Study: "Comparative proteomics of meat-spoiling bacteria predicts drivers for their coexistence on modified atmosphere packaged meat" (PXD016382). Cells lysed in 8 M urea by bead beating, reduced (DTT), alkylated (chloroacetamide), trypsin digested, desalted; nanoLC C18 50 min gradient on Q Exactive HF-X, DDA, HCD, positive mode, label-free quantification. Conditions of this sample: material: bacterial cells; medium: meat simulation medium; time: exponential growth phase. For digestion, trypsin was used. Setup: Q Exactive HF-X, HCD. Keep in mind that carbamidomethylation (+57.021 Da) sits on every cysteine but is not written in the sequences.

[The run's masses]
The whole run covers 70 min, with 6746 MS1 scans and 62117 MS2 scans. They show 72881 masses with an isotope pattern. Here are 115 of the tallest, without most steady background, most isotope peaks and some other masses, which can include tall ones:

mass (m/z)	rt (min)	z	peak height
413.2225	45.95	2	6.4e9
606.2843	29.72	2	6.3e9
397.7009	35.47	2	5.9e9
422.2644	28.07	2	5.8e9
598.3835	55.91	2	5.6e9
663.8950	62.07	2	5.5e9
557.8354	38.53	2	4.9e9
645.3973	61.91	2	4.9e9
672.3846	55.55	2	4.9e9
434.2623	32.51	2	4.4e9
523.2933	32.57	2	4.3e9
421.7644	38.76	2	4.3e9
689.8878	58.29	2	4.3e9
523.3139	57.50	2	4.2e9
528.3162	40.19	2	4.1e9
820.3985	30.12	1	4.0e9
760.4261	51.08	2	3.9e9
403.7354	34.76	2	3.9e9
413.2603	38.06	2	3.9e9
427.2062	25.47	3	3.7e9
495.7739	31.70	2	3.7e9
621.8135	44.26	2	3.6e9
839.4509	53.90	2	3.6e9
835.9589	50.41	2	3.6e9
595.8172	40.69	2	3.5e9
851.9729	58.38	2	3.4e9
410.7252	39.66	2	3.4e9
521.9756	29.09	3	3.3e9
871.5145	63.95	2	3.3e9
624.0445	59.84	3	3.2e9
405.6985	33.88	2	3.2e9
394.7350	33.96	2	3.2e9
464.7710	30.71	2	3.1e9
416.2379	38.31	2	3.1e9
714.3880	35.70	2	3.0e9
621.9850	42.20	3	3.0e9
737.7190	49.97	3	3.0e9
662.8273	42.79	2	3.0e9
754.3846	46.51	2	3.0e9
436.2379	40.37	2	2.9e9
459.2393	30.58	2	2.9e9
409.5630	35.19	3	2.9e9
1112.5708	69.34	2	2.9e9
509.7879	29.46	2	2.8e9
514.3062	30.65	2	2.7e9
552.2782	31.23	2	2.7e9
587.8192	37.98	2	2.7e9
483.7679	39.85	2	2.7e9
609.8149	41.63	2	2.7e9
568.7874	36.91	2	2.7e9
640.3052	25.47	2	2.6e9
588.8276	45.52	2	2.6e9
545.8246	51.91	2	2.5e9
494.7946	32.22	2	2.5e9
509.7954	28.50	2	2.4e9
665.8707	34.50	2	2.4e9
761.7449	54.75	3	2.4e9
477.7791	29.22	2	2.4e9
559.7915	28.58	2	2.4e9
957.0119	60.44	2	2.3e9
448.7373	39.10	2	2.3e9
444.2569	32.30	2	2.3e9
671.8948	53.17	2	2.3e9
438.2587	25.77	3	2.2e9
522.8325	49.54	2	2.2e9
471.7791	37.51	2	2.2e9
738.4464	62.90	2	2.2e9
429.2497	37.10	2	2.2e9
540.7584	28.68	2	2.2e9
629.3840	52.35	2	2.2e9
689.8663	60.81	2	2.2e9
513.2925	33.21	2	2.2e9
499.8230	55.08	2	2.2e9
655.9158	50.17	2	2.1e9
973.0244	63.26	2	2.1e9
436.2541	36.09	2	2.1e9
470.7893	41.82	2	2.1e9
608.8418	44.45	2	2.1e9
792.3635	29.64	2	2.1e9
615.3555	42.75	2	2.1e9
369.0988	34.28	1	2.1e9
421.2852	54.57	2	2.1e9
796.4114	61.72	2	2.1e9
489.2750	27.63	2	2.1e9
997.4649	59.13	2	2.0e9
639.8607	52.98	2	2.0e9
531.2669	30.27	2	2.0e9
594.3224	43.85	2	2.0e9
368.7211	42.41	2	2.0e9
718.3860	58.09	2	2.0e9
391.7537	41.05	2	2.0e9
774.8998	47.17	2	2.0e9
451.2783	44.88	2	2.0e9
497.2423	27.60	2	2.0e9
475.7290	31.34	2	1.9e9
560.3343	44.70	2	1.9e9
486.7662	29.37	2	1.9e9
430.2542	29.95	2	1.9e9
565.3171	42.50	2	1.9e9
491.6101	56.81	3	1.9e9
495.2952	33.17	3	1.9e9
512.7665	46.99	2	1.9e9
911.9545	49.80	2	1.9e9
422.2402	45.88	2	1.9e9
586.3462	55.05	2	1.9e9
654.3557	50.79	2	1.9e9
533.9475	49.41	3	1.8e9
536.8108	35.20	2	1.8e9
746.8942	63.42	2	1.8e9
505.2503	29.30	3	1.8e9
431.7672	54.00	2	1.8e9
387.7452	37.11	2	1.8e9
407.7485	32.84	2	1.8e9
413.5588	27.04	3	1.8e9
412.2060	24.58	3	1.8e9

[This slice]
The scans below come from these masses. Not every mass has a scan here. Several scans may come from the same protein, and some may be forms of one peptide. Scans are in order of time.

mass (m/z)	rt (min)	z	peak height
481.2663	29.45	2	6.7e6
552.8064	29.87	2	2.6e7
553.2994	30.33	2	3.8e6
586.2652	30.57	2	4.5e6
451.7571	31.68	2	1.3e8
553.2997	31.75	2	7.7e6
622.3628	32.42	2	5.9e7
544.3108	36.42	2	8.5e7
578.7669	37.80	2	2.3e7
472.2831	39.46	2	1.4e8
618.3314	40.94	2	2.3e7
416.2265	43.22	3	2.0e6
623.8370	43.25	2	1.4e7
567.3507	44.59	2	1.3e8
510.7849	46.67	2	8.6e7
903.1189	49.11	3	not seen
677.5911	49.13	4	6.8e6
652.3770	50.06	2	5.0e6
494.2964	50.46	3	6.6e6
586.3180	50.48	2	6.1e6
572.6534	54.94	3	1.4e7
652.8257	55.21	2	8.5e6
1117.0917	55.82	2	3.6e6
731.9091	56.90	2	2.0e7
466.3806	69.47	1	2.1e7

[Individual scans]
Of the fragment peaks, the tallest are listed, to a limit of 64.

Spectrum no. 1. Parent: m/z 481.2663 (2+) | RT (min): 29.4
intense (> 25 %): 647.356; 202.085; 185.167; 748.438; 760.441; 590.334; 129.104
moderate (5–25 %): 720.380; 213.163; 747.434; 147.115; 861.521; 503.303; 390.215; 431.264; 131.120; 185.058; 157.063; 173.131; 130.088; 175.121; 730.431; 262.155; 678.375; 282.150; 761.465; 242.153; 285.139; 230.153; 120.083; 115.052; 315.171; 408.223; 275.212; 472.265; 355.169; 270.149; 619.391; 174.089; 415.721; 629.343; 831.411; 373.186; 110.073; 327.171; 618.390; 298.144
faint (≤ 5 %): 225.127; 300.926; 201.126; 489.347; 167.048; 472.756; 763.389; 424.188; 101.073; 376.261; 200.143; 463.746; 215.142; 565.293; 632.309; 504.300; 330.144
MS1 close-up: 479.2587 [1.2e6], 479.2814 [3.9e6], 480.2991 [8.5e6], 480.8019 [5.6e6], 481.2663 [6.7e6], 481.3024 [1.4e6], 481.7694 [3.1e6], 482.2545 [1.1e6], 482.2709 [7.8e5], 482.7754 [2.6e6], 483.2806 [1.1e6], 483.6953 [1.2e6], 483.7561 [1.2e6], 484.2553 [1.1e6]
Annotation: 101.073 immonium Q, 173.131 int. SI-CO, 174.089 a2, 175.121 y1, 185.058 b2-NH3, 201.126 int. SI, 202.085 b2, 242.153 int. IQ, 262.155 y2, 298.144 b3-NH3, 315.171 b3, 355.169 b4-NH3, 373.186 y3-NH3, 390.215 y3, 503.303 y4, 590.334 y5, 629.343 y6-H2O, 647.356 y6, 760.441 y7
Leading candidate: SNLGSIQSR
Conf.: probable
From: Adhesin domain-containing protein (CKN69_00425, A0A7Z8G5Q1)

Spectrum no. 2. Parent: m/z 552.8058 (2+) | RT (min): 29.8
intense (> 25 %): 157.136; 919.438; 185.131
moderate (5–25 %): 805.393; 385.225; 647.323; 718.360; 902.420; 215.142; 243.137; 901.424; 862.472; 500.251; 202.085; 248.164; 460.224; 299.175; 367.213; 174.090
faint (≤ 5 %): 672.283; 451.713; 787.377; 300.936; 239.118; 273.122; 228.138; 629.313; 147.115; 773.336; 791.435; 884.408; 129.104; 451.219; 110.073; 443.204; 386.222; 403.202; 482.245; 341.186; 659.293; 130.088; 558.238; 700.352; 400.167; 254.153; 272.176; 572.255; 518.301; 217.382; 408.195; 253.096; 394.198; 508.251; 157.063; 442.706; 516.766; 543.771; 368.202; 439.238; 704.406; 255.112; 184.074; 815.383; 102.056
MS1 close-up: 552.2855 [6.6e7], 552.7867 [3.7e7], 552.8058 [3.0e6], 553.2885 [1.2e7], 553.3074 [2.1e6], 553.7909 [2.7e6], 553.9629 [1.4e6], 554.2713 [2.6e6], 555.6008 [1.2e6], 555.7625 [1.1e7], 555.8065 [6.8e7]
Annotation: 102.056 immonium E, 129.104 y1-H2O, 130.088 y1-NH3, 147.115 y1, 215.142 a2, 243.137 b2, 518.301 y5, 704.406 y7, 791.435 y8, 862.472 y9
Leading candidate: LEASSVNGTVK
Conf.: probable
From: Adhesin domain-containing protein (CKN69_00425, A0A7Z8G5Q1)
Looks chimeric with: AINSAFDHTK (2+, m/z 552.28): 185.131 b2, 248.164 y2, 299.175 b3, 385.225 y3, 500.251 y4, 647.323 y5, 718.360 y6, 805.393 y7, 919.438 y8

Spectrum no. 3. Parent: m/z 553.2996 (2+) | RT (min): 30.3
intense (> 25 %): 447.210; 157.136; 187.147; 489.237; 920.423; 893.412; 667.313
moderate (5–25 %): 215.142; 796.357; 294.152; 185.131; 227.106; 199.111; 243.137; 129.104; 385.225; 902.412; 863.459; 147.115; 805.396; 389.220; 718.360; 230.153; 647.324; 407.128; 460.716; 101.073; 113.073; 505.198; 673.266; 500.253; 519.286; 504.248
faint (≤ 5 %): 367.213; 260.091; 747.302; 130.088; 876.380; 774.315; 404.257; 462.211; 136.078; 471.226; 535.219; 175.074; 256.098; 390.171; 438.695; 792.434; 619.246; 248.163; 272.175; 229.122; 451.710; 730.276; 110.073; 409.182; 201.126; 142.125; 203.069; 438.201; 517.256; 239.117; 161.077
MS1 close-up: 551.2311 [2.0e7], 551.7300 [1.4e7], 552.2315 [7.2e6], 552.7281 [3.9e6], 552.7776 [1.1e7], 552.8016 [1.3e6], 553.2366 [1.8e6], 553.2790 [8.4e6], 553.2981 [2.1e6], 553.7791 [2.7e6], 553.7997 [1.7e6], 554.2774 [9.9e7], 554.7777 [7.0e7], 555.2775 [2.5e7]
Annotation: 129.104 y1-H2O, 130.088 y1-NH3, 147.115 y1, 215.142 a2, 243.137 b2, 404.257 y4, 519.286 y5, 863.459 y9
Leading candidate: LEASSVN(deam)GTVK
Conf.: possible
From: Adhesin domain-containing protein (CKN69_00425, A0A7Z8G5Q1), if the peptide is right

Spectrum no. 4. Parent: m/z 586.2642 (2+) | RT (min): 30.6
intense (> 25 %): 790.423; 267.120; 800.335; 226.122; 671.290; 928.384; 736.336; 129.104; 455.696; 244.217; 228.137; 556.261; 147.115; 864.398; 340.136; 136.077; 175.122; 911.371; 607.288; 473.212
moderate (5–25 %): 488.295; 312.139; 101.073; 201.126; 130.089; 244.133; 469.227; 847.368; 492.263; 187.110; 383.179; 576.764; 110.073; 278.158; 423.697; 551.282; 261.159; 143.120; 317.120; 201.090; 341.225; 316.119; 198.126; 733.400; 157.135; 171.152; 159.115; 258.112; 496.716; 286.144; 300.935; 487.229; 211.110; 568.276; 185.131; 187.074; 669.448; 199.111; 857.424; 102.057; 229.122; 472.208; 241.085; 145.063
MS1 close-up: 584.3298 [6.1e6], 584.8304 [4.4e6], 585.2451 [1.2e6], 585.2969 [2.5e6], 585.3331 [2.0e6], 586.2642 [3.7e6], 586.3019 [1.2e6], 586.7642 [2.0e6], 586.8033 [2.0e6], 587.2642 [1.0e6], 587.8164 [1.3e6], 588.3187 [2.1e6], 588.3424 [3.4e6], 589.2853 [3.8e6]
Annotation: 101.073 immonium Q, 102.057 immonium E, 145.063 b2, 175.122 y1, 226.122 b3-H2O, 244.133 b3, 455.696 y7-H2O(2+), 469.227 y3, 472.208 int. VQED, 492.263 y4-CH4SO, 556.261 y4, 607.288 y5-CH4SO, 671.290 y5, 736.336 y6-CH4SO, 800.335 y6, 864.398 y7-CH4SO, 911.371 y7-NH3, 928.384 y7
Leading candidate: GSVQEDSFM(ox)R
Conf.: confident
From: DNA polymerase III PolC-type (polC, A0A7Z8G3P4)

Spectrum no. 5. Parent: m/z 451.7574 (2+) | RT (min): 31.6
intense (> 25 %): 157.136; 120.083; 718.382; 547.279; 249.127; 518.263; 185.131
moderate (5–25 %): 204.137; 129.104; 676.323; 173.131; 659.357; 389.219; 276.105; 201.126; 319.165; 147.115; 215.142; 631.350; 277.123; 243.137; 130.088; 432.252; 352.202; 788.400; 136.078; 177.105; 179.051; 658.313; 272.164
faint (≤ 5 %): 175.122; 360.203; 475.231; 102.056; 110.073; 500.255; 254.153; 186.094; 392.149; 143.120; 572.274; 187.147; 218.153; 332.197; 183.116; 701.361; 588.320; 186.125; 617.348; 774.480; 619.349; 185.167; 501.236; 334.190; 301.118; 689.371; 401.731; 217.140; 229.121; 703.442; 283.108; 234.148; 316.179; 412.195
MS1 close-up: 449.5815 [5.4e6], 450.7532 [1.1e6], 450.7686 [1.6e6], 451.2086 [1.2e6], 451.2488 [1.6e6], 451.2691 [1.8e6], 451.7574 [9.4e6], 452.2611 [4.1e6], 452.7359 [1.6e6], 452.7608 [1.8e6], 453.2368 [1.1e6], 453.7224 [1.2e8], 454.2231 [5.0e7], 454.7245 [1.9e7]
Annotation: 102.056 immonium E, 129.104 y1-H2O, 130.088 y1-NH3, 147.115 y1, 157.136 a2, 185.131 b2, 201.126 y2-NH3, 215.142 int. IE-CO, 218.153 y2, 243.137 int. IE, 254.153 b3-H2O, 272.164 b3, 283.108 int. EGN-H2O, 301.118 int. EGN, 316.179 y6(2+), 332.197 y3, 389.219 y4, 500.255 y5-H2O, 501.236 y5-NH3, 518.263 y5, 631.350 y6, 701.361 y7-NH3, 718.382 y7
Leading candidate: AISIEGNAK
Conf.: confident
From: Adhesin domain-containing protein (CKN69_00425, A0A7Z8G5Q1)

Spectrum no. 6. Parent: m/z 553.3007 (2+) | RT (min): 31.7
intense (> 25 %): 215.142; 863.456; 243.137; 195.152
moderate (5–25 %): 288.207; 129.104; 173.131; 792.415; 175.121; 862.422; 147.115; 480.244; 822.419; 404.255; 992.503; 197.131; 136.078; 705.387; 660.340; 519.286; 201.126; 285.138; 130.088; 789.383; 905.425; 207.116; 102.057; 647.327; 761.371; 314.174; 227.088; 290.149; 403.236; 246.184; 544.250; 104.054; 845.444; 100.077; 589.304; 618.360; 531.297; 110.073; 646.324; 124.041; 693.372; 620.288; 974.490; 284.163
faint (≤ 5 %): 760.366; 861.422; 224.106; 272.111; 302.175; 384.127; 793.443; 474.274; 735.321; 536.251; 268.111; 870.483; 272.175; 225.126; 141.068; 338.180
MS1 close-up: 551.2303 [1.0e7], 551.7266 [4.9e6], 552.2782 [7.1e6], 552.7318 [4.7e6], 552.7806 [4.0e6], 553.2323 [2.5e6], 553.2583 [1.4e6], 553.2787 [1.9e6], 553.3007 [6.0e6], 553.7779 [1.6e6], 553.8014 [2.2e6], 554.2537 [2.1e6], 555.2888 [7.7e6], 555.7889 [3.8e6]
Compared with scan 2, this peptide measures about 0.99 Da heavier. The peaks in common include scan 2's b2 and y1. Moved by the same mass: scan 2's y5 to 519.286, y7 to 705.387, y8 to 792.415, y9 to 863.456.
Annotation: 102.057 immonium E, 129.104 y1-H2O, 130.088 y1-NH3, 147.115 y1, 173.131 int. TV-CO, 201.126 int. TV, 215.142 a2, 225.126 b2-H2O, 243.137 b2, 246.184 y2, 314.174 b3, 404.255 y4, 519.286 y5, 618.360 y6, 705.387 y7, 792.415 y8, 845.444 y9-H2O, 863.456 y9, 974.490 y10-H2O, 992.503 y10
Leading candidate: LEASSVN(deam)GTVK
Conf.: confident
From: Adhesin domain-containing protein (CKN69_00425, A0A7Z8G5Q1)

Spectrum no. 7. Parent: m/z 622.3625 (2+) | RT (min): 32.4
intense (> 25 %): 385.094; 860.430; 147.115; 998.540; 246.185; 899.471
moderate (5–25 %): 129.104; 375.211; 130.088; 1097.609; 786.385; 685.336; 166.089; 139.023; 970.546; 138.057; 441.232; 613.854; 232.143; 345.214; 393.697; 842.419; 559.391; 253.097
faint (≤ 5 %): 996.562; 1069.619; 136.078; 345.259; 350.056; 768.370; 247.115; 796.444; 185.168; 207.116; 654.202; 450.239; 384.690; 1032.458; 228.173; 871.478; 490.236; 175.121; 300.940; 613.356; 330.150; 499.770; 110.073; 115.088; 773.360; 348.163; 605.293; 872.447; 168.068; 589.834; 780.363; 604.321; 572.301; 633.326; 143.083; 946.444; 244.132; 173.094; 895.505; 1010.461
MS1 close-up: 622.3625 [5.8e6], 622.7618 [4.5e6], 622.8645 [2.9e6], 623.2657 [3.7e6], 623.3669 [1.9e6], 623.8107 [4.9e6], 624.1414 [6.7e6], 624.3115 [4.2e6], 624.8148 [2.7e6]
Annotation: 129.104 y1-H2O, 130.088 y1-NH3, 147.115 y1, 228.173 y2-H2O, 246.185 y2, 384.690 b7-H2O(2+), 393.697 b7(2+), 441.232 b8-H2O(2+), 450.239 b8(2+), 499.770 b9(2+), 559.391 y5, 613.356 p-H2O(2+), 613.854 p-NH3(2+), 685.336 b6, 768.370 b7-H2O, 786.385 b7, 871.478 a8, 899.471 b8, 970.546 a9, 998.540 b9, 1069.619 a10, 1097.609 b10
Leading candidate: RVANEDTLVVK
Conf.: confident
From: Adhesin domain-containing protein (CKN69_00425, A0A7Z8G5Q1)

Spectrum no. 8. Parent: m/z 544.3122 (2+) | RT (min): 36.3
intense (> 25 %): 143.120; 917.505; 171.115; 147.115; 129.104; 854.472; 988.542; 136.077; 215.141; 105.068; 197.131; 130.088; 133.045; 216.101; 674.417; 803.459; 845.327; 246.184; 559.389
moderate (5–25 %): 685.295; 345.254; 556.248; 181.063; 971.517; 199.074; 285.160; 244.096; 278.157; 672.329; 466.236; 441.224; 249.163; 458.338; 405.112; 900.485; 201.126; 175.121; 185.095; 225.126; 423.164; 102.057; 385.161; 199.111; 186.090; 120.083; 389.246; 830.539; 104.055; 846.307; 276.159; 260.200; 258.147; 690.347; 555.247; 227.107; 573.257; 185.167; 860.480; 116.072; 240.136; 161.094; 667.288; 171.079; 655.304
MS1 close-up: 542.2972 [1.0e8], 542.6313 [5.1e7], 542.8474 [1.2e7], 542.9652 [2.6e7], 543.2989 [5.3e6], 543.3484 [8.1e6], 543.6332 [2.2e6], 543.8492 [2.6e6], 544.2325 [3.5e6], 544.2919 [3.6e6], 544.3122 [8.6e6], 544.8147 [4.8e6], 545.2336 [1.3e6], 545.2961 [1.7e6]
Against scan 7, this peptide measures about 156.10 Da lighter. Shared peaks include scan 7's y1, y2 and y5.
Annotation: 102.057 immonium E, 129.104 y1-H2O, 130.088 y1-NH3, 143.120 a2, 147.115 y1, 171.115 b2, 186.090 int. AN, 197.131 int. TL-H2O, 215.141 int. TL, 216.101 int. NE-CO, 244.096 int. NE, 246.184 y2, 285.160 b3, 345.254 y3, 458.338 y4, 559.389 y5, 674.417 y6, 803.459 y7, 900.485 y8-NH3, 917.505 y8, 971.517 y9-NH3, 988.542 y9
Leading candidate: VANEDTLVVK
Conf.: confident
From: Adhesin domain-containing protein (CKN69_00425, A0A7Z8G5Q1)
Looks chimeric with: ELCEDYMK (2+, m/z 544.23): 278.157 y2, 441.224 y3, 556.248 y4, 685.295 y5, 845.327 y6

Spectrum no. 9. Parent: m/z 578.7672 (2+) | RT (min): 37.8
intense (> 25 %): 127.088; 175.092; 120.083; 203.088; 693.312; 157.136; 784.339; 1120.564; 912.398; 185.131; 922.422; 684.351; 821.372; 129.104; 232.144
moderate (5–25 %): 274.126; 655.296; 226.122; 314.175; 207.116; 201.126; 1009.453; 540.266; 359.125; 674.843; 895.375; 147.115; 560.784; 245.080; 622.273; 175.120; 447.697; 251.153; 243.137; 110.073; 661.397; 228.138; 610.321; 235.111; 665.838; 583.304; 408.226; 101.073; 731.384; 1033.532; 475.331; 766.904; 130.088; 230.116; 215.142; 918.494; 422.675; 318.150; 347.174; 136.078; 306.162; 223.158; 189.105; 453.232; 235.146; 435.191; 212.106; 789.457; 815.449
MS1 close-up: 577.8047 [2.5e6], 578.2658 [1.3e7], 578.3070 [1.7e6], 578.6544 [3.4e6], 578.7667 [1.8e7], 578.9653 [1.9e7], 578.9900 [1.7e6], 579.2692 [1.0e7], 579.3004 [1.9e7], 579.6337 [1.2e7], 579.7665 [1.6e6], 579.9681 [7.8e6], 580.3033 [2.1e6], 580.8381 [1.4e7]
Annotation: 101.073 immonium Q, 120.083 immonium F, 175.120 y1, 226.122 b3-H2O, 306.162 y2, 447.697 y7-H2O(2+), 453.232 y3, 540.266 y4, 655.296 y5, 784.339 y6, 895.375 y7-NH3, 912.398 y7
Leading candidate: GSVQEDSFMR as its M+1 isotope
Conf.: confident
From: DNA polymerase III PolC-type (polC, A0A7Z8G3P4)

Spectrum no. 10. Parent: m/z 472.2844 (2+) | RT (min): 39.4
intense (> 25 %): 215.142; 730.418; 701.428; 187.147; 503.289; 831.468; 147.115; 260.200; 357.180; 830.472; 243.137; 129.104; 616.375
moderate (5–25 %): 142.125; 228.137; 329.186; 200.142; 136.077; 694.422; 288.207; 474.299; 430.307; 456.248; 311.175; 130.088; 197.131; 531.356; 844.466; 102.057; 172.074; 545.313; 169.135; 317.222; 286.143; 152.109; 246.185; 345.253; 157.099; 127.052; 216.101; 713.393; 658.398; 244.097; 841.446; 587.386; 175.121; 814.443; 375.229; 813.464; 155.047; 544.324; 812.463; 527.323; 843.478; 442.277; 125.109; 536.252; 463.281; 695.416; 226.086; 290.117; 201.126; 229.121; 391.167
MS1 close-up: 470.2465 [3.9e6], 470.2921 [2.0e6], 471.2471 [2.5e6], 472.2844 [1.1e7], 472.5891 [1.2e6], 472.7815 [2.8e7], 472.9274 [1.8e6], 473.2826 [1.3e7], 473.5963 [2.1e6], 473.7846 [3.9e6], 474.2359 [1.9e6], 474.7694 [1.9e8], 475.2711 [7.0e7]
Annotation: 102.057 immonium E, 129.104 y1-H2O, 130.088 y1-NH3, 147.115 y1, 215.142 a2, 243.137 b2, 246.185 y2, 329.186 a3, 345.253 y3, 357.180 b3, 456.248 int. NIEV, 463.281 p-H2O(2+), 474.299 y4, 587.386 y5, 701.428 y6, 812.463 y7-H2O, 813.464 y7-H2O+i, 830.472 y7
Leading candidate: LENIEVVK
Conf.: confident
From: Adhesin domain-containing protein (CKN69_00425, A0A7Z8G5Q1)

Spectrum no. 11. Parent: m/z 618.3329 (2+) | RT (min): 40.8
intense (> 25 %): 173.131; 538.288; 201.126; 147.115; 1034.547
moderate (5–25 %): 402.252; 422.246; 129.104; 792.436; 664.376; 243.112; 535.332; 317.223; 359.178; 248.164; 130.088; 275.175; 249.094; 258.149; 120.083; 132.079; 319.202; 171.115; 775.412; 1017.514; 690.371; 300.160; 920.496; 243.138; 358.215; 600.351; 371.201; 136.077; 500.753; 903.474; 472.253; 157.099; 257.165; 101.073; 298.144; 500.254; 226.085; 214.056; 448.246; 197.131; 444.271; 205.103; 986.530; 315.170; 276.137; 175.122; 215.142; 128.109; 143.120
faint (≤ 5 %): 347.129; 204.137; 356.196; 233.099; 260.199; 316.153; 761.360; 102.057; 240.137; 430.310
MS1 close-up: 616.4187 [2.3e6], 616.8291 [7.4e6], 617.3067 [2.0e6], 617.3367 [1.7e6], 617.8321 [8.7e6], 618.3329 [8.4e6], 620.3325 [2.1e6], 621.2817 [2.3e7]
Annotation: 101.073 immonium Q, 102.057 immonium E, 120.083 immonium F, 129.104 y1-H2O, 130.088 y1-NH3, 147.115 y1, 173.131 a2, 201.126 b2, 215.142 int. EL-CO, 243.112 int. NQ, 243.138 int. EL, 257.165 y2-H2O, 258.149 y2-NH3, 275.175 y2, 276.137 int. FQ, 298.144 b3-NH3, 315.170 b3, 356.196 int. LNQ, 422.246 y3, 535.332 y4, 664.376 y5, 775.412 y6-NH3, 792.436 y6, 903.474 y7-NH3, 920.496 y7, 1017.514 y8-NH3, 1034.547 y8
Leading candidate: SLNQQELFQK as its M+1 isotope
Conf.: confident
From: DNA polymerase III PolC-type (polC, A0A7Z8G3P4)

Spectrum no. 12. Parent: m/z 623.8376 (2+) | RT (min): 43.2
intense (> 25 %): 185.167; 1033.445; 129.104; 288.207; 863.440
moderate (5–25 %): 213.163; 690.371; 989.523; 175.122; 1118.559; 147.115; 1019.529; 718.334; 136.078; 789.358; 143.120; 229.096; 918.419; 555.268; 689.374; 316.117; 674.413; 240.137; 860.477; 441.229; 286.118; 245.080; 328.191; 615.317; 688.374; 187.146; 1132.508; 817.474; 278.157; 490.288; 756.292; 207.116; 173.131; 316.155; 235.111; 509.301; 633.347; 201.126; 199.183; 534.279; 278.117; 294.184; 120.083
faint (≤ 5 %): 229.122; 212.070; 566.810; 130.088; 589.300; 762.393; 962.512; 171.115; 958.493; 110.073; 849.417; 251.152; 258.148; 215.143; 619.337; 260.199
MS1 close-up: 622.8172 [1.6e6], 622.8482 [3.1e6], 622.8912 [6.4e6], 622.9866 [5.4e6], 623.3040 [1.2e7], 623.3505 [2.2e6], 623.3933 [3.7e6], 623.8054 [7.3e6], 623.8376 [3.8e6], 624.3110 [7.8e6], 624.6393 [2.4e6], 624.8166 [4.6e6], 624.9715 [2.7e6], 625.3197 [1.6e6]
Annotation: 175.122 y1, 240.137 b2-H2O, 258.148 b2, 490.288 y4, 615.317 p-NH3(2+), 674.413 y6, 860.477 y8, 989.523 y9, 1118.559 y10
Leading candidate: KEEADALLAMR
Conf.: probable
From: DNA polymerase III PolC-type (polC, A0A7Z8G3P4)
Looks chimeric with: LVDEAYNYMK (2+, m/z 623.30): 147.115 y1, 213.163 b2, 278.157 y2, 328.191 b3, 555.268 y4, 718.334 y5, 918.419 y7, 1033.445 y8, 1132.508 y9

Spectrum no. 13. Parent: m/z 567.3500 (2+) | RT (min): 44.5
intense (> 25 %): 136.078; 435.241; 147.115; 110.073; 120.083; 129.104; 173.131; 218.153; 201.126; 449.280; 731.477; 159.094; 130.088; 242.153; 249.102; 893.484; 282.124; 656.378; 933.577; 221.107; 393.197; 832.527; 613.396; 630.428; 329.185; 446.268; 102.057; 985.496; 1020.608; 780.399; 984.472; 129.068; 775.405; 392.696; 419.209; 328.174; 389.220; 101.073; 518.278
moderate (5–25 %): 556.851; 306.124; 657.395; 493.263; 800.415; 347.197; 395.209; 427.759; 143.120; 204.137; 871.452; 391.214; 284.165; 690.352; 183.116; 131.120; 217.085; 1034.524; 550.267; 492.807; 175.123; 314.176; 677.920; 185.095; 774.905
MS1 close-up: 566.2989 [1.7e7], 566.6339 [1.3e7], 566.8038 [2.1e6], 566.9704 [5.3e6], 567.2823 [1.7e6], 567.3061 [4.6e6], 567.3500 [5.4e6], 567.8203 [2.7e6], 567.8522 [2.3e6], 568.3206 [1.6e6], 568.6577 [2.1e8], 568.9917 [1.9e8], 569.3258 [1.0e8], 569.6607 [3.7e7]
Annotation: 129.104 y1-H2O, 130.088 y1-NH3, 147.115 y1, 173.131 a2, 183.116 b2-H2O, 201.126 b2, 284.165 b3-H2O, 613.396 y6-NH3, 630.428 y6, 731.477 y7, 832.527 y8, 933.577 y9, 1020.608 y10
Leading candidate: LSTTTGSILIK
Conf.: confident
From: Adhesin domain-containing protein (CKN69_00425, A0A7Z8G5Q1)
Looks chimeric with: ISEATYYAHLDPYR (3+, m/z 566.95): 175.123 y1, 435.241 y3, 550.267 y4, 800.415 y6, 871.452 y7, 1034.524 y8

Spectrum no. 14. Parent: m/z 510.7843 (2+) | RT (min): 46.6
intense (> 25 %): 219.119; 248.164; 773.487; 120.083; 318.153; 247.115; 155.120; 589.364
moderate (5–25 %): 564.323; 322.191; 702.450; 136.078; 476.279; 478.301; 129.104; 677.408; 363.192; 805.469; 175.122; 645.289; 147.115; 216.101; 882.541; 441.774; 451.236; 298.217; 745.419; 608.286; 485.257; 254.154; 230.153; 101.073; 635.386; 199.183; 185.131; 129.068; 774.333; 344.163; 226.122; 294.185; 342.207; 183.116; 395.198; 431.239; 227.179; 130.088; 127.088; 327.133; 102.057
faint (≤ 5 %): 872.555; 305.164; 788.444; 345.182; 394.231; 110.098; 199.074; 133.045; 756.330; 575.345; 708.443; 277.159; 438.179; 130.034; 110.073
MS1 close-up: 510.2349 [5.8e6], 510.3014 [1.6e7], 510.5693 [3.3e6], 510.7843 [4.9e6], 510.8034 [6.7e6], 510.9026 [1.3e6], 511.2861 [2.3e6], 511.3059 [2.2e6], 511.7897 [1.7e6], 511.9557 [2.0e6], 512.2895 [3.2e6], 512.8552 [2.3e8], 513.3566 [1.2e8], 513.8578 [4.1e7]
Annotation: 101.073 immonium Q, 102.057 immonium E, 120.083 immonium F, 175.122 y1, 199.074 b2-NH3, 216.101 b2, 305.164 y2-NH3, 322.191 y2, 327.133 b3-NH3, 344.163 b3, 394.231 y6-H2O(2+), 451.236 y3, 564.323 y4, 677.408 y5, 788.444 y6-NH3, 805.469 y6
Leading candidate: TNQLLEFR
Conf.: confident
From: Adhesin domain-containing protein (CKN69_00425, A0A7Z8G5Q1)
Looks chimeric with: M(ox)VAILLDTK (2+, m/z 510.30): 147.115 y1, 247.115 b2, 248.164 y2, 318.153 b3, 363.192 y3, 431.239 b4, 476.279 y4, 589.364 y5, 702.450 y6, 773.487 y7, 872.555 y8

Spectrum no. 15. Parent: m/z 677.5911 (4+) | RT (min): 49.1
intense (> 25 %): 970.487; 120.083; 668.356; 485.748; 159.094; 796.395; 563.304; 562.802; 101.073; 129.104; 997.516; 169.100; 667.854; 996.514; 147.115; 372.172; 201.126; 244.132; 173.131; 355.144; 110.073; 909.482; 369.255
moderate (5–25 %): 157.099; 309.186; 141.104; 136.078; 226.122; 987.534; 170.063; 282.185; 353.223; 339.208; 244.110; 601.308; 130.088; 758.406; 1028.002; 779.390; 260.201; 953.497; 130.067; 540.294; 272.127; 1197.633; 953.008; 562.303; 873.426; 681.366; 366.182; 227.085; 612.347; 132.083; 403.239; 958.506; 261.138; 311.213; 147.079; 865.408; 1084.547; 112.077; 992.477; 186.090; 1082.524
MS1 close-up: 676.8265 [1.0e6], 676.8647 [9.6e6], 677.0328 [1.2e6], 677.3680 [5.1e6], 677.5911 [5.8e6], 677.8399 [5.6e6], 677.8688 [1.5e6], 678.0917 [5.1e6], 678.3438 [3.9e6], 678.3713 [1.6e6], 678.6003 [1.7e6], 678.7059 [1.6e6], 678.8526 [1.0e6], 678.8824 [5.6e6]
Annotation: 101.073 immonium Q, 110.073 immonium H, 120.083 immonium F, 129.104 y1-H2O, 130.088 y1-NH3, 147.115 y1, 159.094 immonium W, 186.090 int. GGA, 244.110 b2, 282.185 int. PAI, 353.223 int. PAIA, 355.144 b3-NH3, 369.255 int. AIAI, 372.172 b3, 403.239 y4, 485.748 y9(2+), 540.294 y5, 758.406 y7, 779.390 y23(3+), 873.426 y8, 970.487 y9, 992.477 y19(2+), 1028.002 y20(2+), 1084.547 y21(2+)
Leading candidate: WGQPAIAITDHGGAQSFPDAFHAGQK
Conf.: probable
From: DNA polymerase III PolC-type (polC, A0A7Z8G3P4)

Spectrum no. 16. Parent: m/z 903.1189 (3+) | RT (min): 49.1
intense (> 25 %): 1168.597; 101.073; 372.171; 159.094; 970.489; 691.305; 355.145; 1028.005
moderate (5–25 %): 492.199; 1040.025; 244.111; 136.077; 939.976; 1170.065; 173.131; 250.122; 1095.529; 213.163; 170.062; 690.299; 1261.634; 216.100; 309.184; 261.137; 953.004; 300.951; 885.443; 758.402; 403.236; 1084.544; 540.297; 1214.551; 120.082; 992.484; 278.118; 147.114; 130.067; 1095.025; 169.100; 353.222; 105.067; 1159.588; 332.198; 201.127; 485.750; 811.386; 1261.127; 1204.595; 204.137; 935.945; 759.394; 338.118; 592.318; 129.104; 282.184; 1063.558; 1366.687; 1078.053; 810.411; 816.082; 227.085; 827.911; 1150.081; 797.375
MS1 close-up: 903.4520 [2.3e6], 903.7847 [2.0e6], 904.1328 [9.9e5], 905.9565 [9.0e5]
The same neutral mass as scan 15, in a different charge state and at about the same time. The peaks in common include scan 15's y4, y5, y7, y9, y9(2+), y19(2+), y20(2+) and y21(2+).
Annotation: 101.073 immonium Q, 120.082 immonium F, 129.104 y1-H2O, 147.114 y1, 159.094 immonium W, 169.100 int. PA, 216.100 int. QS, 244.111 b2, 282.184 int. PAI, 332.198 y3, 353.222 int. PAIA, 355.145 b3-NH3, 372.171 b3, 403.236 y4, 485.750 y9(2+), 540.297 y5, 758.402 y7, 827.911 y16(2+), 935.945 y18(2+), 970.489 y9, 992.484 y19(2+), 1028.005 y20(2+), 1084.544 y21(2+), 1159.588 y23-H2O(2+), 1168.597 y23(2+), 1204.595 y11, 1261.127 y25(2+), 1261.634 y25(2+)+i
Leading candidate: WGQPAIAITDHGGAQSFPDAFHAGQK
Conf.: confident
From: DNA polymerase III PolC-type (polC, A0A7Z8G3P4)

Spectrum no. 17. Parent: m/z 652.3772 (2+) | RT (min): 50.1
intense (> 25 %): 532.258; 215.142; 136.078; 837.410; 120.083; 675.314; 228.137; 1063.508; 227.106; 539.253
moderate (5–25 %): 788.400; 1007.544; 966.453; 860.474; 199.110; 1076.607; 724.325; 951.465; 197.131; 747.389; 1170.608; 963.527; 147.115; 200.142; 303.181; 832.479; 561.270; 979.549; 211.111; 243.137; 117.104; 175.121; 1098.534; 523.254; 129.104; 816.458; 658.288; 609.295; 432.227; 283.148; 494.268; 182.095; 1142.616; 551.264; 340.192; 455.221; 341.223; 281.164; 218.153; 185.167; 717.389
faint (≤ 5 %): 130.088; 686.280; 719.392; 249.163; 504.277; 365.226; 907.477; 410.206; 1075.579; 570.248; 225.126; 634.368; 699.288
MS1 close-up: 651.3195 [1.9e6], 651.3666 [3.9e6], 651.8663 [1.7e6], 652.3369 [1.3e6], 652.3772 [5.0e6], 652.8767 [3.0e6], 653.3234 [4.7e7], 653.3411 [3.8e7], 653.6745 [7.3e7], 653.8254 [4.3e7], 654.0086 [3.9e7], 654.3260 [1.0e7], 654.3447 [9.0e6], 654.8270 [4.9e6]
Annotation: 120.083 immonium F, 129.104 y1-H2O, 130.088 y1-NH3, 147.115 y1, 200.142 a2, 211.111 b2-NH3, 228.137 b2, 341.223 b3, 717.389 y6, 816.458 y7, 963.527 y8, 1076.607 y9
Leading candidate: VQLFVENEVVK
Conf.: confident
From: DNA polymerase III PolC-type (polC, A0A7Z8G3P4)
Looks chimeric with: GSSYRPVIFYLNEEQR (3+, m/z 653.34): 175.121 y1, 303.181 y2, 432.227 y3, 551.264 b5, 561.270 y4, 675.314 y5, 747.389 b7, 788.400 y6, 860.474 b8, 951.465 y7, 1007.544 b9, 1098.534 y8, 1170.608 b10

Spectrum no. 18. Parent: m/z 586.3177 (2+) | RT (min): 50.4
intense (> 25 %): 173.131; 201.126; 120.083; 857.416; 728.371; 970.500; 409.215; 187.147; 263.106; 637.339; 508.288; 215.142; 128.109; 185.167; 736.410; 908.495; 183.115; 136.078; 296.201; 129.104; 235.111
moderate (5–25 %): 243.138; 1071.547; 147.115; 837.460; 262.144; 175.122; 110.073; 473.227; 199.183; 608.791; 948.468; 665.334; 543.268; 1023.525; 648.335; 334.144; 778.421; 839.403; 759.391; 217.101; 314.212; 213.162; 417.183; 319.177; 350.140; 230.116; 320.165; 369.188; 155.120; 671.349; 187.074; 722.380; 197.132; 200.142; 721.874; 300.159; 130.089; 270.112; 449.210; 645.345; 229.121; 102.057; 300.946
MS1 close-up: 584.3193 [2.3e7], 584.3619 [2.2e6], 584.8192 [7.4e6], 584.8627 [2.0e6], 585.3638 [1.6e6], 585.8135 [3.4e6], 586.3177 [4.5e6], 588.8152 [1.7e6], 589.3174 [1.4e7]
Annotation: 102.057 immonium E, 120.083 immonium F, 129.104 y1-H2O, 130.089 y1-NH3, 136.078 immonium Y, 147.115 y1, 173.131 a2, 183.115 b2-H2O, 187.074 int. EG, 187.147 int. TI-CO, 197.132 int. TI-H2O, 201.126 b2, 215.142 int. TI, 235.111 int. FD-CO, 243.138 int. IE, 262.144 y2, 263.106 int. FD, 296.201 b3-H2O, 300.159 int. IEG, 314.212 b3, 320.165 int. GYV, 350.140 int. EGY, 409.215 y3, 449.210 int. EGYV, 508.288 y4, 671.349 y5, 728.371 y6, 839.403 y7-H2O, 857.416 y7, 970.500 y8, 1071.547 y9
Leading candidate: VTIEGYVFDK as its M+1 isotope
Conf.: confident
From: DNA polymerase III PolC-type (polC, A0A7Z8G3P4)

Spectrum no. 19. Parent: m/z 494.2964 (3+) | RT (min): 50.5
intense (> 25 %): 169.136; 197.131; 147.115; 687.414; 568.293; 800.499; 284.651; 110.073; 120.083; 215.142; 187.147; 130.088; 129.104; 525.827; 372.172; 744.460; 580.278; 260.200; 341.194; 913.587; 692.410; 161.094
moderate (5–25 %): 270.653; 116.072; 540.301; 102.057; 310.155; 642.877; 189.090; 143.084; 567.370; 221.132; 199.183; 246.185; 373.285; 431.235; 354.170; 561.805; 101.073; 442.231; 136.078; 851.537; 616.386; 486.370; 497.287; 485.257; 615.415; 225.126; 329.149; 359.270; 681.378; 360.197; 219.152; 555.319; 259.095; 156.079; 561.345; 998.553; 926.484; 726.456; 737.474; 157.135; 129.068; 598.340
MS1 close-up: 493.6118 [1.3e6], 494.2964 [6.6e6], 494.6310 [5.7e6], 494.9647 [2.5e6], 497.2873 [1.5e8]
Annotation: 101.073 immonium Q, 102.057 immonium E, 110.073 immonium H, 129.104 y1-H2O, 130.088 y1-NH3, 136.078 immonium Y, 147.115 y1, 169.136 a2, 197.131 b2, 246.185 y2, 284.651 b5(2+), 329.149 int. AQE, 341.194 b6(2+), 359.270 y3, 360.197 b3, 372.172 int. YAH, 431.235 b4, 485.257 int. YAHL, 497.287 b9(2+), 525.827 y9(2+), 540.301 a5, 561.345 y10(2+), 561.805 b10(2+), 568.293 b5, 642.877 y11(2+), 681.378 b6, 687.414 y6, 692.410 y12(2+), 800.499 y7, 913.587 y8
Leading candidate: PVYAHLLAQELVK
Conf.: confident
From: DNA polymerase III PolC-type (polC, A0A7Z8G3P4)

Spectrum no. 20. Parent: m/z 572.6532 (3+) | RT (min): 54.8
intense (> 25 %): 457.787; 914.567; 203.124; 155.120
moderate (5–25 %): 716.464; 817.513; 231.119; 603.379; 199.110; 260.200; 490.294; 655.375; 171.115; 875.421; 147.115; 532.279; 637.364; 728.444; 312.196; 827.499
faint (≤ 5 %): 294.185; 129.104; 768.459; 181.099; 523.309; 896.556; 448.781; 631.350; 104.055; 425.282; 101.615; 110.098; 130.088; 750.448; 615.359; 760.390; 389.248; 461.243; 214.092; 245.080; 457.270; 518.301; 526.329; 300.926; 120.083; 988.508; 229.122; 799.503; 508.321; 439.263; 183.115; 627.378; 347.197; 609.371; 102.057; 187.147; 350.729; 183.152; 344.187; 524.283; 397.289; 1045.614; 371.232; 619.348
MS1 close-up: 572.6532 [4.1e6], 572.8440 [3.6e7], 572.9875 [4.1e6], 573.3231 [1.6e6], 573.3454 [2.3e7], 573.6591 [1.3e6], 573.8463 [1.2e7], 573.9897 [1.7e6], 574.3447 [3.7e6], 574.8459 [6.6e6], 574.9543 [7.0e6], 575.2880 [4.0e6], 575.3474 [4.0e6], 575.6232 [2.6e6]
Annotation: 102.057 immonium E, 120.083 immonium F, 129.104 y1-H2O, 130.088 y1-NH3, 147.115 y1, 347.197 y3, 461.243 y4, 518.301 b4, 532.279 y5, 615.359 b5, 619.348 b11-H2O(2+), 631.350 y6, 728.444 b6, 760.390 y7, 875.421 y8, 988.508 y9
Leading candidate: FKIEPIIDEVANAEK
Conf.: probable
From: DNA polymerase III PolC-type (polC, A0A7Z8G3P4)
Looks chimeric with: VMPTILTEIK (2+, m/z 572.84): 231.119 b2, 260.200 y2, 389.248 y3, 490.294 y4, 603.379 y5, 716.464 y6, 817.513 y7, 914.567 y8, 1045.614 y9

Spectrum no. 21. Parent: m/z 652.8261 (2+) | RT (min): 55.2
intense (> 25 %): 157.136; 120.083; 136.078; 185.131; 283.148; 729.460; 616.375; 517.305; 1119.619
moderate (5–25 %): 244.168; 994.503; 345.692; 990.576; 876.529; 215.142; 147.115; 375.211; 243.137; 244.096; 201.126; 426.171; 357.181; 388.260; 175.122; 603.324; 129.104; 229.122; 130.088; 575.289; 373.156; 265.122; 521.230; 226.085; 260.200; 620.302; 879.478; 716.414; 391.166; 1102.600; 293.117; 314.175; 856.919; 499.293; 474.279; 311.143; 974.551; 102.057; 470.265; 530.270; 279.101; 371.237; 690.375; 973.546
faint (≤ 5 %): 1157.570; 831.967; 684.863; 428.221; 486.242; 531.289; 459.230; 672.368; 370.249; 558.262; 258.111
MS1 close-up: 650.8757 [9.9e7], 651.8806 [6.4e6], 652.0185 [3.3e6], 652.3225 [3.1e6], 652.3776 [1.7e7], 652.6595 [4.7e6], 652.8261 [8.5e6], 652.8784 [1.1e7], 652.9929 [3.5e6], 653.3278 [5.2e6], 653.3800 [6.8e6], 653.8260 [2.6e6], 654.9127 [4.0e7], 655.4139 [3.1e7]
Annotation: 102.057 immonium E, 120.083 immonium F, 129.104 y1-H2O, 130.088 y1-NH3, 136.078 immonium Y, 147.115 y1, 244.168 y2, 283.148 a2, 311.143 b2, 375.211 y3, 426.171 b3, 474.279 y4, 521.230 int. DYLE, 603.324 y5, 716.414 y6, 879.478 y7, 994.503 y8, 1157.570 y9
Leading candidate: FYDYLEVMPK
Conf.: confident
From: DNA polymerase III PolC-type (polC, A0A7Z8G3P4)

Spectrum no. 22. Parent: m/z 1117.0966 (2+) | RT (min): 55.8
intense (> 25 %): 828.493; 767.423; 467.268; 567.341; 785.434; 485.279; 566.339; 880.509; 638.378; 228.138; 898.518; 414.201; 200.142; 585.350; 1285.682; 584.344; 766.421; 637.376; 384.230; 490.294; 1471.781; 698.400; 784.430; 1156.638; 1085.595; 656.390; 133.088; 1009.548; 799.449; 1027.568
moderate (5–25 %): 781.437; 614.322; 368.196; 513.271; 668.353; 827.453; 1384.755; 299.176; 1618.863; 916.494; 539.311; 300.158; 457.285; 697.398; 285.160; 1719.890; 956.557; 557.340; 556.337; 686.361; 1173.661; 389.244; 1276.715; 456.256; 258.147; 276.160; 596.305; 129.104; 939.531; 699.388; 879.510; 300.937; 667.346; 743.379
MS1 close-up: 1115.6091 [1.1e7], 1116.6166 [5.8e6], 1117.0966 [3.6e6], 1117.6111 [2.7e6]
Annotation: 129.104 y1-H2O, 200.142 a2, 228.138 b2, 258.147 y2-H2O, 276.160 y2, 299.176 b3, 300.158 int. IAD, 389.244 y3, 414.201 b4, 467.268 int. QPQL, 485.279 a5, 490.294 y4, 513.271 b5, 596.305 b6-H2O, 614.322 b6, 743.379 b7-H2O, 828.493 y7, 939.531 y8-NH3, 956.557 y8, 1085.595 y9, 1156.638 y10, 1285.682 y11, 1384.755 y12, 1471.781 y13, 1618.863 y14, 1719.890 y15
Leading candidate: NIADVTFSVEAEQPQLTIEK as its M+1 isotope
Conf.: confident
From: DNA polymerase III PolC-type (polC, A0A7Z8G3P4)

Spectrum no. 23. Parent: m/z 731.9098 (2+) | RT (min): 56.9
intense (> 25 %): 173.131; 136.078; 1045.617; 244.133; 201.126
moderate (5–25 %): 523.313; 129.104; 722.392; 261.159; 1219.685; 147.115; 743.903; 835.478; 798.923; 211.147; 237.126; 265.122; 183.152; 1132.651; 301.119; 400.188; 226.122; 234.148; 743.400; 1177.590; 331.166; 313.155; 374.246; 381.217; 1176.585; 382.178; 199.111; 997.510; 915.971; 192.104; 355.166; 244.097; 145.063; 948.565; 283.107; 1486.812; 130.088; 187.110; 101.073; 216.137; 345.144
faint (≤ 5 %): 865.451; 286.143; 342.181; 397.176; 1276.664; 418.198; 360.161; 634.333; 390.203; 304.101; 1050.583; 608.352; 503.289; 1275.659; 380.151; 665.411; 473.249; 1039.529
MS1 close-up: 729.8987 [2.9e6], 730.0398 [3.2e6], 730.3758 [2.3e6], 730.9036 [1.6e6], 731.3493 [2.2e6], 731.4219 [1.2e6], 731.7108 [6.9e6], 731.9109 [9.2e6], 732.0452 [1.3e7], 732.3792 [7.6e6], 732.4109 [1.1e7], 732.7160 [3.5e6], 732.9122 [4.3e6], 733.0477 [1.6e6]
Annotation: 129.104 y1-H2O, 130.088 y1-NH3, 145.063 b2, 147.115 y1, 216.137 a3, 226.122 b3-H2O, 234.148 y2, 244.133 b3, 313.155 b4-H2O, 331.166 b4, 342.181 int. INN, 381.217 y3, 390.203 a5, 400.188 b5-H2O, 418.198 b5, 523.313 y9(2+), 608.352 y5, 665.411 int. PLINNL, 722.392 y6, 835.478 y7, 948.565 y8, 1045.617 y9, 1132.651 y10, 1219.685 y11
Leading candidate: SGVSSPLINNLFSK
Conf.: confident
From: DNA polymerase III PolC-type (polC, A0A7Z8G3P4)

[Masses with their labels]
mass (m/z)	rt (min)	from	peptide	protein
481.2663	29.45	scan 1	SNLGSIQSR	Adhesin domain-containing protein (A0A7Z8G5Q1)
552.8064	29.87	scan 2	LEASSVNGTVK	Adhesin domain-containing protein (A0A7Z8G5Q1)
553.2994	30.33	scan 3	LEASSVN(deam)GTVK (only a guess)	Adhesin domain-containing protein (A0A7Z8G5Q1), if the peptide is right
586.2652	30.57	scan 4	GSVQEDSFM(ox)R	polC
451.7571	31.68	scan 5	AISIEGNAK	Adhesin domain-containing protein (A0A7Z8G5Q1)
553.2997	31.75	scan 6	LEASSVN(deam)GTVK	Adhesin domain-containing protein (A0A7Z8G5Q1)
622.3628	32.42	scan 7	RVANEDTLVVK	Adhesin domain-containing protein (A0A7Z8G5Q1)
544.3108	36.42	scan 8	VANEDTLVVK	Adhesin domain-containing protein (A0A7Z8G5Q1)
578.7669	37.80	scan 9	GSVQEDSFMR as its M+1 isotope	polC
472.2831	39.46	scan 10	LENIEVVK	Adhesin domain-containing protein (A0A7Z8G5Q1)
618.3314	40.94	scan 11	SLNQQELFQK as its M+1 isotope	polC
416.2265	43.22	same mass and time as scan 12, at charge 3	KEEADALLAMR	polC
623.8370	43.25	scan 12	KEEADALLAMR	polC
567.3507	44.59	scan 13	LSTTTGSILIK	Adhesin domain-containing protein (A0A7Z8G5Q1)
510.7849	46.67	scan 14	TNQLLEFR	Adhesin domain-containing protein (A0A7Z8G5Q1)
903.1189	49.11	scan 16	WGQPAIAITDHGGAQSFPDAFHAGQK	polC
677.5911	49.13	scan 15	WGQPAIAITDHGGAQSFPDAFHAGQK	polC
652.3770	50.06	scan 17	VQLFVENEVVK	polC
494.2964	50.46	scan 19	PVYAHLLAQELVK	polC
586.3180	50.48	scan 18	VTIEGYVFDK as its M+1 isotope	polC
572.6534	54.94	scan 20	FKIEPIIDEVANAEK	polC
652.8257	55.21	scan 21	FYDYLEVMPK	polC
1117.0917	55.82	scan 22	NIADVTFSVEAEQPQLTIEK as its M+1 isotope	polC
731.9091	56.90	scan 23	SGVSSPLINNLFSK	polC
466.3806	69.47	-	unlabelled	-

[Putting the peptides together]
- Scans 1, 2, 5, 6, 7, 8, 10, 13 and 14: 8 peptides of Adhesin domain-containing protein (CKN69_00425, A0A7Z8G5Q1). These scans cover residues 443-453, 459-484 and 490-519 of its 523 residues. Scan 3 may belong here too.
- Scans 4, 9, 11, 12, 15, 16, 17, 18, 19, 20, 21, 22 and 23: 11 peptides of DNA polymerase III PolC-type (polC, A0A7Z8G3P4). These scans cover residues 2-11, 73-92, 104-117, 127-137, 160-174, 182-192, 245-254, 305-314, 369-394 and 693-715 of its 1447 residues.